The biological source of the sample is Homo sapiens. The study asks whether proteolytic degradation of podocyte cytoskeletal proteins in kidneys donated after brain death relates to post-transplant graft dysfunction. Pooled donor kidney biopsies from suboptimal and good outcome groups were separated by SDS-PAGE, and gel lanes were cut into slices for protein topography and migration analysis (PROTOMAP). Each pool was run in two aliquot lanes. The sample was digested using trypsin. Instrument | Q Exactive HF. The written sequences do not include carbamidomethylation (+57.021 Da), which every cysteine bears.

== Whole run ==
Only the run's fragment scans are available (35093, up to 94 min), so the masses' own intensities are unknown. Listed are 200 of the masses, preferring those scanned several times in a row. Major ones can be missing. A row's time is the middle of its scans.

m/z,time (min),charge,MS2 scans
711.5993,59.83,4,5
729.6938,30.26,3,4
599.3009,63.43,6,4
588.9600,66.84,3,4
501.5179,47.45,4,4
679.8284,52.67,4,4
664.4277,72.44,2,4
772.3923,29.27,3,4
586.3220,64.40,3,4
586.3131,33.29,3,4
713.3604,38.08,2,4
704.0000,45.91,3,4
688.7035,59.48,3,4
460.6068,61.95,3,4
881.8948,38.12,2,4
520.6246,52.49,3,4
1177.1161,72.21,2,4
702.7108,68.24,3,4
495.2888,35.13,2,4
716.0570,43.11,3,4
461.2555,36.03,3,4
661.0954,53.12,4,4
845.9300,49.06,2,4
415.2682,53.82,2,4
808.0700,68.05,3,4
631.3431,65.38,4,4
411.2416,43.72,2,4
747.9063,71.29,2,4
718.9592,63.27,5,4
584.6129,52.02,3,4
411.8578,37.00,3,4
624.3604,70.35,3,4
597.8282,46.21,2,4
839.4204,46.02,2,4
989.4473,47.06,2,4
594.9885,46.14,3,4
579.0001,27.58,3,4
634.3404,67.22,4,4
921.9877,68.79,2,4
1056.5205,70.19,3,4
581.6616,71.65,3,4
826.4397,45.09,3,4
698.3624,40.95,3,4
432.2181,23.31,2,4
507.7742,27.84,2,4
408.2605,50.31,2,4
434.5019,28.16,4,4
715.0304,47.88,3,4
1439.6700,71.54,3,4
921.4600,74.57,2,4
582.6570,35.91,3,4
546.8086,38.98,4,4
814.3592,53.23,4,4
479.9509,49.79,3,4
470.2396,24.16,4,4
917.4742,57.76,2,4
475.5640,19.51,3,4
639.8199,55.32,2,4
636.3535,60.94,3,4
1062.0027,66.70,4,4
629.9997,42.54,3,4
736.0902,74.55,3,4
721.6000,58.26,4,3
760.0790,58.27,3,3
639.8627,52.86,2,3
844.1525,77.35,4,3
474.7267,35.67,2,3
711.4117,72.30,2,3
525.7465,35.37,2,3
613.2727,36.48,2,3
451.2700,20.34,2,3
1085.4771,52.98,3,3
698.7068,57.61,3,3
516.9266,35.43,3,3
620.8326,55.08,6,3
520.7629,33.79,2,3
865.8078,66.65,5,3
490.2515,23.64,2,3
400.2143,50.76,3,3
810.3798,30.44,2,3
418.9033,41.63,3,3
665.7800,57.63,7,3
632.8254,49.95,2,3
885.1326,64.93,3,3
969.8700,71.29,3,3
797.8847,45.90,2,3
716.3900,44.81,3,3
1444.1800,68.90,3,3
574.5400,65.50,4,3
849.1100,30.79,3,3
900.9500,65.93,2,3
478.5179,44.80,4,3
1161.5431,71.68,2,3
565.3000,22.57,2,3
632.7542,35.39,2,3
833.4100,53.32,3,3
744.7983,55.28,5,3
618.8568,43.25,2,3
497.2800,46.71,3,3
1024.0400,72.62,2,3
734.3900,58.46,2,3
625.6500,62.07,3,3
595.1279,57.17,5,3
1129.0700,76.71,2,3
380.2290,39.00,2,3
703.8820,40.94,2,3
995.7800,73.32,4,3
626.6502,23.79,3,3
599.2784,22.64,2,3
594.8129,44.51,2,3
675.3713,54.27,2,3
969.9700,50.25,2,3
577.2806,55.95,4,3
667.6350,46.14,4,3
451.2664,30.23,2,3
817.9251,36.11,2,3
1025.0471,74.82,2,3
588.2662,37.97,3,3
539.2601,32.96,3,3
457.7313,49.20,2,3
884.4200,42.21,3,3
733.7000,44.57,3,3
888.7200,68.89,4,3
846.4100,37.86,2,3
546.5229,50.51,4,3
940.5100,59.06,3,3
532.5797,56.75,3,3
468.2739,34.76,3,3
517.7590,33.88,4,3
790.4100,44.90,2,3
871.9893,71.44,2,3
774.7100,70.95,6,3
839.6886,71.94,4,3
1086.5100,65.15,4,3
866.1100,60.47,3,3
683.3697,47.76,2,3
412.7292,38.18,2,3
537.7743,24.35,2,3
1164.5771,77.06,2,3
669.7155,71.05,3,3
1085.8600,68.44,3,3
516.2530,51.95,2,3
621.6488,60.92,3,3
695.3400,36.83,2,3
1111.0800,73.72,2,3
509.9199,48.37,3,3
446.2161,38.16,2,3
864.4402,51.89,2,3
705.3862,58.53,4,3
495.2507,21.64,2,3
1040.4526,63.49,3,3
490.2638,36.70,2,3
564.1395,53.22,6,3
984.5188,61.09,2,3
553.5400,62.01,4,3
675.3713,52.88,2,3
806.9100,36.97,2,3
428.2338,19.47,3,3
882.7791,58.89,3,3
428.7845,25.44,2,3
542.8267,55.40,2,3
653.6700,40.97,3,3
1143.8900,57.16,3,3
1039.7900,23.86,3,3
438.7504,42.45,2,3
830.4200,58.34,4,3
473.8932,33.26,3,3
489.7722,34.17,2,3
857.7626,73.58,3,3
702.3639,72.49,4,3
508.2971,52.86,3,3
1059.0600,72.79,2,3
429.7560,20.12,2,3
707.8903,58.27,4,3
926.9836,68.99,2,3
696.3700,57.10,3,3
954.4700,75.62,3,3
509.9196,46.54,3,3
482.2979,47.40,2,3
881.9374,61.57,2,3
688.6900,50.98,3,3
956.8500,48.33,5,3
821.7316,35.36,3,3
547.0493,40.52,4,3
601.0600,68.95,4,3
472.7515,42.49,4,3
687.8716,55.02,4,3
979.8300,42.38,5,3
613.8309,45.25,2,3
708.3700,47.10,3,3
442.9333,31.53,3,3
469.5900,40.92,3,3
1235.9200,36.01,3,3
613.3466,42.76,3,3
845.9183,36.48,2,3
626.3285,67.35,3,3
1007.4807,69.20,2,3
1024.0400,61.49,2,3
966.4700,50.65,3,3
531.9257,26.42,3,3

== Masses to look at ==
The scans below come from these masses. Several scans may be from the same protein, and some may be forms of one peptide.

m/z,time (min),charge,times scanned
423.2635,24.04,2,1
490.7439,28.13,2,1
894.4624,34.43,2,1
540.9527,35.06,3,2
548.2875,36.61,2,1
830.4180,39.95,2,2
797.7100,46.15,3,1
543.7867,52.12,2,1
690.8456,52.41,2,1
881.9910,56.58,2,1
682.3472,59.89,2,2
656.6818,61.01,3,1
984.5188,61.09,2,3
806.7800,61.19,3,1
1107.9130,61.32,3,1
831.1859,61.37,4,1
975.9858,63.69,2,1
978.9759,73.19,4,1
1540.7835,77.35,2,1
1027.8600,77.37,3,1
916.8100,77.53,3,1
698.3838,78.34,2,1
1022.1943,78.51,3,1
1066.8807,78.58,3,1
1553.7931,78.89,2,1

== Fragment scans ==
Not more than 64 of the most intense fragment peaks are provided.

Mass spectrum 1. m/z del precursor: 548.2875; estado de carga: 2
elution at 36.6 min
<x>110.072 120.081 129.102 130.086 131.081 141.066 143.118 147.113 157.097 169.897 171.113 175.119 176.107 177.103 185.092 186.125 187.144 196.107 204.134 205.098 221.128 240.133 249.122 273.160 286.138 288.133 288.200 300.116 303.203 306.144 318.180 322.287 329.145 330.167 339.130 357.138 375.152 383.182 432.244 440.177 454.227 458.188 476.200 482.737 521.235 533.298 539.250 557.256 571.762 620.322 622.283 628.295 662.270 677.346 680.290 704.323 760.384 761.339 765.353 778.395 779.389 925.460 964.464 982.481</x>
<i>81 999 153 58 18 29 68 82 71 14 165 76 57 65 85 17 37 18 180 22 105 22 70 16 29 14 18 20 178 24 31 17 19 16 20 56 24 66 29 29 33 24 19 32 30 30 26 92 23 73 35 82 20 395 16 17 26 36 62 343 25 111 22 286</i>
Matched peaks:
147.113: y1 +K
204.134: y2 +G
303.203: y3 +V
432.244: y4 +E
533.298: y5 +T
620.322: y6 +S
677.346: y7 +G
778.395: y8 +T
925.460: y9 +F
982.481: y10 +G
171.113: b2 +IG
318.180: b3 +F
129.102: y1-H2O
130.086: y1-NH3
186.125: y2-H2O
330.167: y7-H2O++
760.384: y8-H2O
454.227: y9-H2O++
964.464: y10-H2O
482.737: y10-H2O++
143.118: a2
157.097: internal VG
177.103: internal GF-CO
205.098: internal GF
221.128: internal FT-CO
249.122: internal FT
286.138: internal EVG
288.133: internal GFT-H2O
306.144: internal GFT
375.152: internal GSTE
120.081: immonium F
Call: IGFTGSTEVGK
Probability: 0.98

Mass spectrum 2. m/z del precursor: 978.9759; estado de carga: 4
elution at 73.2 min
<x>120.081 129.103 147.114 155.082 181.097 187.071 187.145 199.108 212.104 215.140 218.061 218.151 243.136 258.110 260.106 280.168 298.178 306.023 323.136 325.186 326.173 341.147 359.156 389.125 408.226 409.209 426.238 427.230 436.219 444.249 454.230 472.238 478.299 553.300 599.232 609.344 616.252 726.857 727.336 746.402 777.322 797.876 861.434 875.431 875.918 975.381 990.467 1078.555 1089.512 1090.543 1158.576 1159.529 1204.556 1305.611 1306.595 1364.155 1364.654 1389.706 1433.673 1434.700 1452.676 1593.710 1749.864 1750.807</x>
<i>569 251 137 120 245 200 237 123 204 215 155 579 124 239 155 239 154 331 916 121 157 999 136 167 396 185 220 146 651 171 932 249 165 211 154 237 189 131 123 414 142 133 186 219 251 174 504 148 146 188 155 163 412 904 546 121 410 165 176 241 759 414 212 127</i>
Matched peaks:
147.114: y1 +K
218.151: y2 +A
478.299: y4 +FI
609.344: y5 +M
746.402: y6 +H
861.434: y7 +D
990.467: y8 +E
1204.556: y10 +DV
1305.611: y11 +T
1452.676: y12 +F
726.857: y12++
1749.864: y15 +PTV
875.431: y15++
1364.155: y23++
187.071: b2 +EG
258.110: b3 +A
359.156: b4 +T
472.238: b5 +L
129.103: y1-H2O
1434.700: y12-H2O
341.147: b4-H2O
454.230: b5-H2O
553.300: b6-H2O
155.082: internal PG
181.097: internal PT-H2O
187.145: internal TL-CO
199.108: internal PT
215.140: internal TL
218.061: internal CG
260.106: internal VC
280.168: internal PTV-H2O
298.178: internal PTV
325.186: internal QVP
389.125: internal CGGN
120.081: immonium F
Call: EGATLVCGGNQVPRPGFFFEPTVFTDVEDHMFIAK
Probability: 0.90

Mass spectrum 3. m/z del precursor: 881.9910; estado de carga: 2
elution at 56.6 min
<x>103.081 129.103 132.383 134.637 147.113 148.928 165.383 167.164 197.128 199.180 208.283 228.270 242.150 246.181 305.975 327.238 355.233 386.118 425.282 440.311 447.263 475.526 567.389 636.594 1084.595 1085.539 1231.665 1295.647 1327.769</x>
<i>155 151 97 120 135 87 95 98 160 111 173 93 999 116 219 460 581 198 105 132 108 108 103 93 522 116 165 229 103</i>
Matched peaks:
147.113: y1 +K
246.181: y2 +V
1295.647: y11
242.150: b3 +AGL
355.233: b4 +I
129.103: y1-H2O
1084.595: y10-CH4SO
1231.665: y11-CH4SO
327.238: a4
Call: AGLILFGNDDKM[+15.9949]LLVK
Probability: 0.90

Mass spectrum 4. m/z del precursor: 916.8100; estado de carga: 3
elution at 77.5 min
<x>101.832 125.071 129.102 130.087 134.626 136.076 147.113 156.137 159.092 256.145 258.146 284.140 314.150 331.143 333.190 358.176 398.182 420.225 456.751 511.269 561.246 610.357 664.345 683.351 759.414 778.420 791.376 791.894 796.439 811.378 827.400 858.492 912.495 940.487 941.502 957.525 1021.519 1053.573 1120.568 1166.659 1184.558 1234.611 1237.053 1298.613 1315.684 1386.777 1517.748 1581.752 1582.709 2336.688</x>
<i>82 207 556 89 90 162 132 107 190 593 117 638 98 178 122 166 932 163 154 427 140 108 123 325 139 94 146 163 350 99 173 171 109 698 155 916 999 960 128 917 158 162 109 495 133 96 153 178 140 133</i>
Matched peaks:
147.113: y1 +K
333.190: y2 +W
420.225: y3 +S
664.345: y5 +ML
811.378: y6 +M[+15.9949]
1021.519: y8 +PL
511.269: y8++
1298.613: y10 +NY
1581.752: y12 +PW
791.376: y12++
258.146: b2 +KE
256.145: b5++ +PVG
610.357: b6 +V
827.400: b8 +CG
940.487: b9 +I
1053.573: b10 +I
1166.659: b11 +I
912.495: b16++
129.102: y1-H2O
130.087: y1-NH3
957.525: y8-CH4SO
1517.748: y12-CH4SO
284.140: internal PW
331.143: internal CGI
358.176: internal PLM[+15.9949]
398.182: internal PWN
561.246: internal PWNY
136.076: immonium Y
159.092: immonium W
Call: KEPVGVCGIIIPWNYPLM[+15.9949]MLSWK via the M+1 peak
Probability: 0.95

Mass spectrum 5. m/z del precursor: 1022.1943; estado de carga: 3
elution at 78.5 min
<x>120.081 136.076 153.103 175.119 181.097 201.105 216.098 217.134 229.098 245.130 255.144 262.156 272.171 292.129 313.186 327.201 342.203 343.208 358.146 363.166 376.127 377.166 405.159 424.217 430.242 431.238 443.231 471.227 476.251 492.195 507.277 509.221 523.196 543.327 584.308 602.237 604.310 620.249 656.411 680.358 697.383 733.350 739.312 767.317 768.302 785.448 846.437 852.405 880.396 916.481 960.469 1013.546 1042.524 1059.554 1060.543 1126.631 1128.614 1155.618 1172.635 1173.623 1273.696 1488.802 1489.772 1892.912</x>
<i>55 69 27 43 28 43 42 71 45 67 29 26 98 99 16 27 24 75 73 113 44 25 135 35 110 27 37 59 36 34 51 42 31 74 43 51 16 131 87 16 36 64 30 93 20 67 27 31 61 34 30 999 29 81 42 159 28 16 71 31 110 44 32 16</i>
Matched peaks:
175.119: y1 +R
272.171: y2 +P
343.208: y3 +A
430.242: y4 +S
543.327: y5 +I
656.411: y6 +I
785.448: y7 +E
916.481: y8 +M
1013.546: y9 +P
507.277: y9++
1126.631: y10 +I
1273.696: y11 +F
1488.802: y13 +SQ
292.129: b2 +YQ
363.166: b3 +A
476.251: b4 +L
604.310: b6 +GA
733.350: b7 +E
846.437: b8 +L
960.469: b9 +N
1059.554: b10 +V
1172.635: b11 +L
255.144: y2-NH3
1042.524: b10-NH3
1155.618: b11-NH3
216.098: internal SQ
217.134: internal PF-CO
245.130: internal PF
313.186: internal QAL
327.201: internal LNV
358.146: internal PME
376.127: internal CSQ
405.159: internal PFC
471.227: internal IPME
492.195: internal PFCS
523.196: internal FCSQ
584.308: internal PMEII
620.249: internal PFCSQ
767.317: internal PFCSQF
120.081: immonium F
136.076: immonium Y
Call: YQALGAELNVLPFCSQFIPMEIISAPR
Probability: 0.99

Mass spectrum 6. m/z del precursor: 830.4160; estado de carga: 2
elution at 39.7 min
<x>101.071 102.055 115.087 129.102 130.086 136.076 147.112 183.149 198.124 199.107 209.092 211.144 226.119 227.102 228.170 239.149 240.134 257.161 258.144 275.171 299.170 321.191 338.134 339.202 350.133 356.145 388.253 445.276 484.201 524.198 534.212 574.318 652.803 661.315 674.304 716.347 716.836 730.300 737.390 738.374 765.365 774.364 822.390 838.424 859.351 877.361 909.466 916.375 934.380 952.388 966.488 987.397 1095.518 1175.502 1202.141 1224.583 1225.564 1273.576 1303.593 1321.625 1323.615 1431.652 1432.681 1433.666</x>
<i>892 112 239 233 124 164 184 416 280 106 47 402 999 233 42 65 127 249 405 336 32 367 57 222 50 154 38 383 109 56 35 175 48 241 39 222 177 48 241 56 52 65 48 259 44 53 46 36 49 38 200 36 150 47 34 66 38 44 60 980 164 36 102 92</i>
Matched peaks:
147.112: y1 +K
275.171: y2 +Q
388.253: y3 +I
445.276: y4 +G
574.318: y5 +E
838.424: y7 +TY
909.466: y8 +A
966.488: y9 +G
1224.583: y11 +EE
1321.625: y12 +P
661.315: y12++
211.144: b2 +LP
339.202: b3 +Q
822.390: b8
129.102: y1-H2O
130.086: y1-NH3
257.161: y2-H2O
258.144: y2-NH3
652.803: y12-NH3++
716.347: y13-H2O++
716.836: y13-NH3++
765.365: y14-NH3++
321.191: b3-H2O
183.149: a2
198.124: internal PQ-CO
199.107: internal PE-CO
209.092: internal PE-H2O
226.119: internal PQ
227.102: internal PE
299.170: internal GIQ
338.134: internal PEE-H2O
350.133: internal YEG
356.145: internal PEE
484.201: internal QPEE
101.071: immonium Q
102.055: immonium E
136.076: immonium Y
Call: LPQPEEGATYEGIQK
Probability: 0.50
Other contenders: IPQPEEGATYEGIQK (0.50)

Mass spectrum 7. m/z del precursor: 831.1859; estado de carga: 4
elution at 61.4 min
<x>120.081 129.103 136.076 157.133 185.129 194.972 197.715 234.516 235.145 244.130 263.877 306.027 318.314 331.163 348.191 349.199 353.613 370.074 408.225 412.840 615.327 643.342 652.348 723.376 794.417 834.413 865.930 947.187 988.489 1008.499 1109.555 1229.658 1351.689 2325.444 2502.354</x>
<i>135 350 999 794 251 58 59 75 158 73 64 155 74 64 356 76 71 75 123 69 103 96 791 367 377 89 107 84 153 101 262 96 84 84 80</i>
Matched peaks:
408.225: y4
652.348: y6 +PF
723.376: y7 +A
794.417: y8 +A
1008.499: y10 +DV
1109.555: y11 +T
1351.689: y13 +NK
988.489: y18++
185.129: b2 +AL
348.191: b3 +Y
129.103: y1-H2O
1229.658: b12-H2O
615.327: b12-H2O++
157.133: a2
244.130: internal DK
120.081: immonium F
136.076: immonium Y
Call: ALYVSDKLQAGTVFVNTYNKTDVAAPFGGFK
Probability: 0.90

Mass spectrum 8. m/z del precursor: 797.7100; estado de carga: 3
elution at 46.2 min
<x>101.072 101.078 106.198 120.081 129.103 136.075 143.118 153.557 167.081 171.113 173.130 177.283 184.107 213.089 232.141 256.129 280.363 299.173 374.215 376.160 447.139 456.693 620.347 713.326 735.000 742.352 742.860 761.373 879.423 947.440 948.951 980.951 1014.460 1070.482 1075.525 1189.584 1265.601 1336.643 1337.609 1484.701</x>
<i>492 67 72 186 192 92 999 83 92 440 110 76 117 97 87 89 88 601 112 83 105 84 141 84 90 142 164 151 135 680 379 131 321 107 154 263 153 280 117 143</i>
Matched peaks:
232.141: y2 +GR
374.215: y4 +AA
761.373: y7 +NCI
947.440: y9 +GE
1075.525: y10 +K
1189.584: y11 +N
1336.643: y12 +F
742.352: y13++ +F
980.951: y18++
171.113: b2 +AV
299.173: b3 +Q
948.951: y18-CH4SO++
713.326: b13-H2O++
143.118: a2
101.072: immonium Q
120.081: immonium F
742.860: y13++ M+1
Call: AVQMGM[+15.9949]SSVFFNKGENCIAAGR via the M+1 peak
Probability: 0.98

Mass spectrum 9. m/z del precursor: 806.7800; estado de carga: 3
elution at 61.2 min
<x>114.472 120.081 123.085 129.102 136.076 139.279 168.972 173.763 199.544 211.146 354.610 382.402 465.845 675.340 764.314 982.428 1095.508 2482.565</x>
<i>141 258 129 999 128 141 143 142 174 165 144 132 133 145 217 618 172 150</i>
Matched peaks:
764.314: y6
982.428: y8 +FA
1095.508: y9 +I
129.102: y1-H2O
211.146: b2-NH3
120.081: immonium F
Call: KVSLELGGKSPLIIFADCDLNK via the M+1 peak
Probability: 0.60

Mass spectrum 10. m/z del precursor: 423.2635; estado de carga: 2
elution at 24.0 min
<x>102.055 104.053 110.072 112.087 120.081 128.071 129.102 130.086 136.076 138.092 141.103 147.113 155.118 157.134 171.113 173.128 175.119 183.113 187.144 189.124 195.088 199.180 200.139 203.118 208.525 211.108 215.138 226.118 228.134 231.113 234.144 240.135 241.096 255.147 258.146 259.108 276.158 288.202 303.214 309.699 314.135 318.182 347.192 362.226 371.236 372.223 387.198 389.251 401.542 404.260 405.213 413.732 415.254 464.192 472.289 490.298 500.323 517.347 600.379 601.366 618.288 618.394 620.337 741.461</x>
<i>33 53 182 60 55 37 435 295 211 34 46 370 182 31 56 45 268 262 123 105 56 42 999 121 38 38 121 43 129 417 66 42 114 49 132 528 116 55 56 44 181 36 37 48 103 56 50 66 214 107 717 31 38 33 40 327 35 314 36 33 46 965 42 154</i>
Matched peaks:
147.113: y1 +K
303.214: y2 +R
404.260: y3 +T
517.347: y4 +L
618.394: y5 +T
309.699: y5++
228.134: b2 +NL
129.102: y1-H2O
130.086: y1-NH3
500.323: y4-NH3
600.379: y5-H2O
601.366: y5-NH3
211.108: b2-NH3
200.139: a2
472.289: internal TLTR
112.087: immonium R-NH3
Call: NLTLTRK
Probability: 0.95

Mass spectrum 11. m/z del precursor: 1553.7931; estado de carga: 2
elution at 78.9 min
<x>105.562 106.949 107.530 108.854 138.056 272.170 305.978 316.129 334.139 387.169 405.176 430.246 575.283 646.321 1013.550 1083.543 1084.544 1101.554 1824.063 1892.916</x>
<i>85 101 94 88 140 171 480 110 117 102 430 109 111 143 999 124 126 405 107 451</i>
Matched peaks:
272.170: y2 +PR
430.246: y4 +SA
1013.550: y9
1892.916: y16
334.139: b2 +[+42.0106]-YQ
405.176: b3 +A
575.283: b5 +LG
646.321: b6 +A
1101.554: b10
316.129: b2-H2O
387.169: b3-H2O
1083.543: b10-H2O
1084.544: b10-NH3
Call: [+42.0106]-YQALGAELNVLPFCSQFIPMEIISAPR
Probability: 0.40

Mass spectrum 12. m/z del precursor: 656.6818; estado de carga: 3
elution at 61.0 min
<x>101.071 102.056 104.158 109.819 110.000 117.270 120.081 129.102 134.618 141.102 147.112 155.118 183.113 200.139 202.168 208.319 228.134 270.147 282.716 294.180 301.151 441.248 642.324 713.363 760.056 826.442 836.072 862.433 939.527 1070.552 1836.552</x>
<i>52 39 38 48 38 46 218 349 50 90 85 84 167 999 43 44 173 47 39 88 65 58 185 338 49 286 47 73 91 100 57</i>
Matched peaks:
147.112: y1 +K
294.180: y2 +F
441.248: y3 +F
642.324: y5 +SN
713.363: y6 +A
826.442: y7 +L
939.527: y8 +I
228.134: b2 +NI
129.102: y1-H2O
862.433: y15-NH3++
200.139: a2
301.151: internal DGK
101.071: immonium Q
102.056: immonium E
120.081: immonium F
Call: NIQLEDGKMILASNFFK
Probability: 0.99

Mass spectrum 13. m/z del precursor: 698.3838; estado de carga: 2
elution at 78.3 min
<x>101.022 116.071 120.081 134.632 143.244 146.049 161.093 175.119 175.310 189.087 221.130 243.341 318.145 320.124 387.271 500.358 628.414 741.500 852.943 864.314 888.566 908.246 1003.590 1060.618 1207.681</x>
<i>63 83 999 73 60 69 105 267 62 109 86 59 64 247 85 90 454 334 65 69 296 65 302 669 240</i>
Matched peaks:
175.119: y1 +R
387.271: y3 +LV
500.358: y4 +L
628.414: y5 +Q
741.500: y6 +I
888.566: y7 +F
1003.590: y8 +D
1060.618: y9 +G
1207.681: y10 +F
189.087: b2 +ST
318.145: b3-H2O
161.093: a2
320.124: internal FGD
120.081: immonium F
Call: STFGDFIQLLVR
Probability: 0.99

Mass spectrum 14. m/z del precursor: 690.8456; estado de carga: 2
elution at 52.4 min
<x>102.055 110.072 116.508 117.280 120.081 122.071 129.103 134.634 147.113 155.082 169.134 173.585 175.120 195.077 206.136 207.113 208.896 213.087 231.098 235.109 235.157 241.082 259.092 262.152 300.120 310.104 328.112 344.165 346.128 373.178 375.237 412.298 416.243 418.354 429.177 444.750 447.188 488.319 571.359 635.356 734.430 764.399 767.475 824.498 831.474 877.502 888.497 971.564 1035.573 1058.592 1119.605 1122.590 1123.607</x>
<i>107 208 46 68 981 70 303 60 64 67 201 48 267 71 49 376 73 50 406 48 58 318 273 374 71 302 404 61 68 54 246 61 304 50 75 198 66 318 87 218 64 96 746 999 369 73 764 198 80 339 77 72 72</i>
Matched peaks:
175.120: y1 +R
262.152: y2 +S
375.237: y3 +I
488.319: y4 +I
635.356: y5 +M[+15.9949]
734.430: y6 +V
831.474: y7 +P
416.243: y7++
888.497: y8 +G
444.750: y8++
1035.573: y9 +F
1122.590: y10 +S
259.092: b2 +EE
346.128: b3 +S
571.359: y5-CH4SO
767.475: y7-CH4SO
824.498: y8-CH4SO
971.564: y9-CH4SO
241.082: b2-H2O
328.112: b3-H2O
102.055: a1
231.098: a2
155.082: internal GP
207.113: internal SF-CO
235.109: internal SF
344.165: internal PVM[+15.9949]
120.081: immonium F
Call: EESFGPVM[+15.9949]IISR
Probability: 0.99

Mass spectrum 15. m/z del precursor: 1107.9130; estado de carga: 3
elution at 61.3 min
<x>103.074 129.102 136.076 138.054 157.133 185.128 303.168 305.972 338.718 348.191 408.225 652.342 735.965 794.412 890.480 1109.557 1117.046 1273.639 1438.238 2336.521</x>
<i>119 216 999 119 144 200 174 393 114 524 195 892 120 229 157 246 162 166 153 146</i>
The same neutral mass as scan 7, in a different charge state and at about the same time. The peaks in common include that scan's b2, b3, y4, y6, y8 and y11.
Matched peaks:
408.225: y4
652.342: y6 +PF
794.412: y8 +AA
1109.557: y11 +TDV
1117.046: y21++
1438.238: y27++
185.128: b2 +AL
348.191: b3 +Y
129.102: y1-H2O
157.133: a2
136.076: immonium Y
Call: ALYVSDKLQAGTVFVNTYNKTDVAAPFGGFK
Probability: 0.90

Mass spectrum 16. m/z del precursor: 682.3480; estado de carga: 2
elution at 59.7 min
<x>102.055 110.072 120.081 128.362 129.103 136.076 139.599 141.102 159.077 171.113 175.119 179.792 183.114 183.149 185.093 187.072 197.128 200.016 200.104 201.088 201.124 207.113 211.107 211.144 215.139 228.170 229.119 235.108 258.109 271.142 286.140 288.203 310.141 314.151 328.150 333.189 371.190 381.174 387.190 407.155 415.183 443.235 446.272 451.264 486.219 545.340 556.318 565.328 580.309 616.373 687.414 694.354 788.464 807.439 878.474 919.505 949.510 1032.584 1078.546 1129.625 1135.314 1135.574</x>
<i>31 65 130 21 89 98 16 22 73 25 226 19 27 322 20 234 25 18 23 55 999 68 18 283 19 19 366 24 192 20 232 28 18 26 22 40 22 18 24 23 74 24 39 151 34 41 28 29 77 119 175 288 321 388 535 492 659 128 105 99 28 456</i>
Matched peaks:
175.119: y1 +R
288.203: y2 +L
451.264: y3 +Y
580.309: y4 +E
694.354: y5 +N
807.439: y6 +L
878.474: y7 +A
949.510: y8 +A
1078.546: y9 +E
1135.574: y10 +G
229.119: b2 +DL
286.140: b3 +G
415.183: b4 +E
486.219: b5 +A
211.107: b2-H2O
201.124: a2
387.190: a4
159.077: internal GE-CO
171.113: internal LG
187.072: internal GE
201.088: internal EA
258.109: internal GEA
371.190: internal LGEA
407.155: internal NEY
102.055: immonium E
136.076: immonium Y
Call: DLGEAALNEYLR
Probability: 0.99

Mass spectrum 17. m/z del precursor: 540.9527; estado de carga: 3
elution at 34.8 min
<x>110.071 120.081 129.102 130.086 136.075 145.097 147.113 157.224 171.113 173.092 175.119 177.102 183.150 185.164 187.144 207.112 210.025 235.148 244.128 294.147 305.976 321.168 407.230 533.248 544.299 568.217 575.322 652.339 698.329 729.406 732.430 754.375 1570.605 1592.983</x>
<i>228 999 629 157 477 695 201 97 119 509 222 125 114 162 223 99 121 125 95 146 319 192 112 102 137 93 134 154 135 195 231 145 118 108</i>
Against scan 1, this peptide measures about 525.28 Da heavier. The peaks in common include scan 1's b2 and y1. Moved by the same mass: that scan's y2 to 729.406 (y6 here).
Matched peaks:
147.113: y1 +K
294.147: y2 +M[+15.9949]
407.230: y3 +I
544.299: y4 +H
729.406: y6 +GK
652.339: y12++
754.375: y14++ +GF
171.113: b2 +IG
129.102: y1-H2O
130.086: y1-NH3
110.071: immonium H
120.081: immonium F
Call: IGFTGSTEVGKHIM[+15.9949]K
Probability: 0.99

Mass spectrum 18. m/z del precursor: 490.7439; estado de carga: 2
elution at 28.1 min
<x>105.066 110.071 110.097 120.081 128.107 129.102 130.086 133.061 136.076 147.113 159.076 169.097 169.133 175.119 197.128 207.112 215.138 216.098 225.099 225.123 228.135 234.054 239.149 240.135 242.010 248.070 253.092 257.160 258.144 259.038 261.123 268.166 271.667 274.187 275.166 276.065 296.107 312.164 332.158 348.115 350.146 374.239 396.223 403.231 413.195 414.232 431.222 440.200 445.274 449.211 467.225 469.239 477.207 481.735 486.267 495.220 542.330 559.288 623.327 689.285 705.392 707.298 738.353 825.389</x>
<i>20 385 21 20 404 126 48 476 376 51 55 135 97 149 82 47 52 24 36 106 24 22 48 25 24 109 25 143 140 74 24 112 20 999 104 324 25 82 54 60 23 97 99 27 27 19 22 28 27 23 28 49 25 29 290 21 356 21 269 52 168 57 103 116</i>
Matched peaks:
175.119: y1 +R
274.187: y2 +V
486.267: y4 +PD
623.327: y5 +H
312.164: y5++
738.353: y6 +D
825.389: y7 +S
413.195: y7++
495.220: b4
707.298: b6 +PD
257.160: y2-NH3
469.239: y4-NH3
225.123: b2-H2O
477.207: b4-H2O
689.285: b6-H2O
128.107: a1
215.138: a2
467.225: a4
481.735: precursor-H2O++
225.099: internal DH-CO
253.092: internal DH
350.146: internal DHP
449.211: internal HPDV
110.071: immonium H
Call: [+42.0106]-LSDHPDVR
Probability: 0.90

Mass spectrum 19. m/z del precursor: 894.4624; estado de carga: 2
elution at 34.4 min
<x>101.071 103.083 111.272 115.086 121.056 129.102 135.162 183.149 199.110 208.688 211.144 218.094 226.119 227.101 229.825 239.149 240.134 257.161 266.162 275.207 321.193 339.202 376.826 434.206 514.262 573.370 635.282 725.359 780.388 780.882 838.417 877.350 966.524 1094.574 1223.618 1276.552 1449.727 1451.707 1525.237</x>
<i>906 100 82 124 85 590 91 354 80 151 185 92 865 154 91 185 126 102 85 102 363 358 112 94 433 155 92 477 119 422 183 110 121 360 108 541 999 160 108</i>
Matched peaks:
275.207: y2 +KK
573.370: y5 +GIQ
966.524: y8 +TYE
1094.574: y10 +GA
1223.618: y11 +E
1449.727: y13 +PE
725.359: y13++
211.144: b2 +LP
339.202: b3 +Q
129.102: y1-H2O
780.388: y14-H2O++
780.882: y14-NH3++
321.193: b3-H2O
183.149: a2
226.119: internal PQ
227.101: internal PE
257.161: internal QK
101.071: immonium Q
Call: LPQPEEGATYEGIQKK
Probability: 0.45
Other contenders: IPQPEEGATYEGIQKK (0.45)

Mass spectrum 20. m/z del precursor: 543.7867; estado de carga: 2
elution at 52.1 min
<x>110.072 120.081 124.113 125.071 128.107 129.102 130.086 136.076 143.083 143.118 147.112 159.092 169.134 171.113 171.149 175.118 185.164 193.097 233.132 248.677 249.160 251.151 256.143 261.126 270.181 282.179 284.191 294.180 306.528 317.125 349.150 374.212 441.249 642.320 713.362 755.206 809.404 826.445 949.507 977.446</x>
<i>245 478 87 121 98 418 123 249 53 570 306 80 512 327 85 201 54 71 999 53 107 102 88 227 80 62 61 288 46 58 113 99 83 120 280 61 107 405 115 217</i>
Against scan 12, the neutral mass is about 881.46 Da lighter. Shared peaks include that scan's y1, y2, y3, y5, y6 and y7.
Matched peaks:
147.112: y1 +K
294.180: y2 +F
441.249: y3 +F
642.320: y5 +SN
713.362: y6 +A
826.445: y7 +L
261.126: b2 +M[+15.9949]I
374.212: b3 +L
129.102: y1-H2O
130.086: y1-NH3
233.132: a2
349.150: internal SNF
120.081: immonium F
Call: M[+15.9949]ILASNFFK
Probability: 0.99

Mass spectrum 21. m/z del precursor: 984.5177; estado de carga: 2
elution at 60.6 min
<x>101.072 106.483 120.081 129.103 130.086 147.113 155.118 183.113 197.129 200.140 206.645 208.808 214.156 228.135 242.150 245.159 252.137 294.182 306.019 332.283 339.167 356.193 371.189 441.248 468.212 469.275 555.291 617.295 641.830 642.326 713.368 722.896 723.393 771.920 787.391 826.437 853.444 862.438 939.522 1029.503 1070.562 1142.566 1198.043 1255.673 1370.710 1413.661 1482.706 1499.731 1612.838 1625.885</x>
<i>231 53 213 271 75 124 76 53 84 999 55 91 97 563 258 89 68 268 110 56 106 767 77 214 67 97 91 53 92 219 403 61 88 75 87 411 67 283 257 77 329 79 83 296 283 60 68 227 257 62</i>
The same neutral mass as scan 12, at another charge and at about the same time. Shared peaks include scan 12's b2, y1, y2, y3, y5, y6, y7 and y8.
Matched peaks:
147.113: y1 +K
294.182: y2 +F
441.248: y3 +F
555.291: y4 +N
642.326: y5 +S
713.368: y6 +A
826.437: y7 +L
939.522: y8 +I
1070.562: y9 +M
1370.710: y12 +DGK
1499.731: y13 +E
1612.838: y14 +L
228.135: b2 +NI
356.193: b3 +Q
469.275: b4 +L
1029.503: b9
1142.566: b10 +I
1255.673: b11 +L
129.103: y1-H2O
130.086: y1-NH3
1482.706: y13-NH3
862.438: y15-NH3++
339.167: b3-NH3
200.140: a2
214.156: internal IQ-CO
242.150: internal IQ
371.189: internal QLE
101.072: immonium Q
120.081: immonium F
Call: NIQLEDGKMILASNFFK
Probability: 0.99

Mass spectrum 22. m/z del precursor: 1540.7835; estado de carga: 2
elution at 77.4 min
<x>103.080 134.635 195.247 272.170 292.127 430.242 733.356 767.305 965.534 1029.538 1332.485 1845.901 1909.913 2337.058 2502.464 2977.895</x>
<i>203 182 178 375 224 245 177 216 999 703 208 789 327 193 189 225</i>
Against scan 5, the neutral mass is about 15.99 Da heavier. Recurring here: that scan's b2, b7, y2 and y4. Moved by the same mass: that scan's y9 to 1029.538.
Matched peaks:
272.170: y2 +PR
430.242: y4 +SA
1029.538: y9
292.127: b2 +YQ
733.356: b7
965.534: y9-CH4SO
Call: YQALGAELNVLPFCSQFIPM[+15.9949]EIISAPR
Probability: 0.60

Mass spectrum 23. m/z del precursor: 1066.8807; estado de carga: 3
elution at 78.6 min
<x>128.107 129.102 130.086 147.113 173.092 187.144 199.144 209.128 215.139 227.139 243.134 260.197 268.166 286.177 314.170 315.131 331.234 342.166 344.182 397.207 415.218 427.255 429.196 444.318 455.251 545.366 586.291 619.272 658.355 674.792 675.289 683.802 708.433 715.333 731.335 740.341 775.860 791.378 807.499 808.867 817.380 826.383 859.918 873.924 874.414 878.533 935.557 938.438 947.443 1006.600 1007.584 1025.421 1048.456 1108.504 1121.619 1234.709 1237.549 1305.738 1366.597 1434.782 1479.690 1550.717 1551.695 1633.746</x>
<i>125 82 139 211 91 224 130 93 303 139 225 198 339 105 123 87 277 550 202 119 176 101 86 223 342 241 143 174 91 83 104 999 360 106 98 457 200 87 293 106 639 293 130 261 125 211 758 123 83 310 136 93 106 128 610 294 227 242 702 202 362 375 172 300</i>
Matched peaks:
147.113: y1 +K
260.197: y2 +L
331.234: y3 +A
444.318: y4 +L
545.366: y5 +T
708.433: y6 +Y
807.499: y7 +V
878.533: y8 +A
935.557: y9 +G
1006.600: y10 +A
1121.619: y11 +D
1234.709: y12 +L
1305.738: y13 +A
1434.782: y14 +E
227.139: b2 +[+42.0106]-LA
342.166: b3 +D
455.251: b4 +L
586.291: b5 +M
715.333: b6 +E
1108.504: b9 +QHQ
1237.549: b10 +E
619.272: b10++
1366.597: b11 +E
683.802: b11++
1479.690: b12 +L
740.341: b12++
1550.717: b13 +A
775.860: b13++
826.383: b14++ +T
947.443: b16++ +IE
129.102: y1-H2O
130.086: y1-NH3
209.128: b2-H2O
674.792: b11-H2O++
675.289: b11-NH3++
731.335: b12-H2O++
1633.746: b14-H2O
817.380: b14-H2O++
873.924: b15-H2O++
874.414: b15-NH3++
938.438: b16-H2O++
128.107: a1
199.144: a2
314.170: a3
427.255: a4
173.092: internal AT
187.144: internal TI-CO
215.139: internal TI
243.134: internal EL
268.166: internal LAT-H2O
286.177: internal LAT
315.131: internal DAGA
344.182: internal TIE
415.218: internal ELAT
429.196: internal EALD
Call: [+42.0106]-LADLMEQHQEELATIEALDAGAVYTLALK
Probability: 0.65

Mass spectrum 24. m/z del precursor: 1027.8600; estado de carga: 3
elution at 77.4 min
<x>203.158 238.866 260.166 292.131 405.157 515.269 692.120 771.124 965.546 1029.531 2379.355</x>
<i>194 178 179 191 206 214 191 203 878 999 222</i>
Matched peaks:
1029.531: y9
515.269: y9++
292.131: b2 +YQ
965.546: y9-CH4SO
405.157: internal PFC
Call: YQALGAELNVLPFCSQFIPM[+15.9949]EIISAPR via the M+1 peak
Probability: 0.45
Other contenders: YQALGAELN[+0.9840]VLPFCSQFIPM[+15.9949]EIISAPR (0.05)

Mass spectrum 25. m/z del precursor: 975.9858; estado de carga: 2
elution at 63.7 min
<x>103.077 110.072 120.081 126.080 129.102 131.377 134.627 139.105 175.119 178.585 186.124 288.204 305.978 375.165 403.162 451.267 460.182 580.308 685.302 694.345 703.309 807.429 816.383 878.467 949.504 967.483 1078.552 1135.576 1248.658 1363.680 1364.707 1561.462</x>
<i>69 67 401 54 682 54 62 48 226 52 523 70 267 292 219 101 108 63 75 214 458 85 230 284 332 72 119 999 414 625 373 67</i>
Relative to scan 16, the neutral mass is about 587.28 Da heavier. Shared peaks include that scan's y3, y4, y5, y6, y7, y8, y9 and y10. Shifted by that mass: scan 16's b2 to 816.383 (b8 here).
Matched peaks:
175.119: y1 +R
288.204: y2 +L
451.267: y3 +Y
580.308: y4 +E
694.345: y5 +N
807.429: y6 +L
878.467: y7 +A
949.504: y8 +A
1078.552: y9 +E
1135.576: y10 +G
1248.658: y11 +L
1363.680: y12 +D
403.162: b4
460.182: b5 +G
703.309: b7 +KD
816.383: b8 +L
685.302: b7-H2O
375.165: a4
967.483: precursor-NH3++
186.124: internal GK
120.081: immonium F
Call: [-17.0265]-QSGFGKDLGEAALNEYLR
Probability: 0.99

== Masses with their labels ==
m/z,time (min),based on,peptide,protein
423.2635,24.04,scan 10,NLTLTRK,ALDH1L1
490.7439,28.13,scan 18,[+42.0106]-LSDHPDVR,ALDH1L1
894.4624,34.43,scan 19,LPQPEEGATYEGIQKK (I or L uncertain),ALDH1L1 (or a close relative)
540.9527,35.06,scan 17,IGFTGSTEVGKHIM[+15.9949]K,ALDH1L1
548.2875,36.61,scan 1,IGFTGSTEVGK,ALDH1L1
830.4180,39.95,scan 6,LPQPEEGATYEGIQK (I or L uncertain),ALDH1L1 (or a close relative)
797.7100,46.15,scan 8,AVQMGM[+15.9949]SSVFFNKGENCIAAGR via the M+1 peak,ALDH1L1
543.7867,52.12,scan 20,M[+15.9949]ILASNFFK,ALDH1L1
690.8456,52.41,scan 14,EESFGPVM[+15.9949]IISR,ALDH1L1
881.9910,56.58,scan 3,AGLILFGNDDKM[+15.9949]LLVK,ALDH1L1
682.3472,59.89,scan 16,DLGEAALNEYLR,ALDH1L1
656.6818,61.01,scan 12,NIQLEDGKMILASNFFK,ALDH1L1
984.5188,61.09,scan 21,NIQLEDGKMILASNFFK,ALDH1L1
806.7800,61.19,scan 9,KVSLELGGKSPLIIFADCDLNK via the M+1 peak (uncertain),"ALDH1L1, if the peptide is right"
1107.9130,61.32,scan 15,ALYVSDKLQAGTVFVNTYNKTDVAAPFGGFK,ALDH1L1
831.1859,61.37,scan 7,ALYVSDKLQAGTVFVNTYNKTDVAAPFGGFK,ALDH1L1
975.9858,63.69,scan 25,[-17.0265]-QSGFGKDLGEAALNEYLR,ALDH1L1
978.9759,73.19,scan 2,EGATLVCGGNQVPRPGFFFEPTVFTDVEDHMFIAK,ALDH1L1
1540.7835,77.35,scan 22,YQALGAELNVLPFCSQFIPM[+15.9949]EIISAPR (uncertain),"ALDH1L1, if the peptide is right"
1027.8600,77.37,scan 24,YQALGAELNVLPFCSQFIPM[+15.9949]EIISAPR via the M+1 peak (only a guess),"ALDH1L1, if the peptide is right"
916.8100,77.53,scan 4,KEPVGVCGIIIPWNYPLM[+15.9949]MLSWK via the M+1 peak,ALDH1L1
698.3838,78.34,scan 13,STFGDFIQLLVR,ALDH1L1
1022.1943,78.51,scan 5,YQALGAELNVLPFCSQFIPMEIISAPR,ALDH1L1
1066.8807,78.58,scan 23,[+42.0106]-LADLMEQHQEELATIEALDAGAVYTLALK (uncertain),"ALDH1L1, if the peptide is right"
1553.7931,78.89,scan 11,[+42.0106]-YQALGAELNVLPFCSQFIPMEIISAPR (only a guess),"ALDH1L1, if the peptide is right"

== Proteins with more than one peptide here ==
- Scans 1, 2, 3, 4, 5, 6, 7, 8, 10, 12, 13, 14, 15, 16, 17, 18, 19, 20, 21 and 25: 18 peptides of Cytosolic 10-formyltetrahydrofolate dehydrogenase (ALDH1L1, O75891). These scans cover residues 73-99, 191-206, 275-307, 382-393, 555-583, 637-644, 646-660, 691-712, 768-814 and 846-894 of its 902 residues. 2 of the peptides could also come from a close relative. Scans 9, 11, 22, 23 and 24 may belong here too.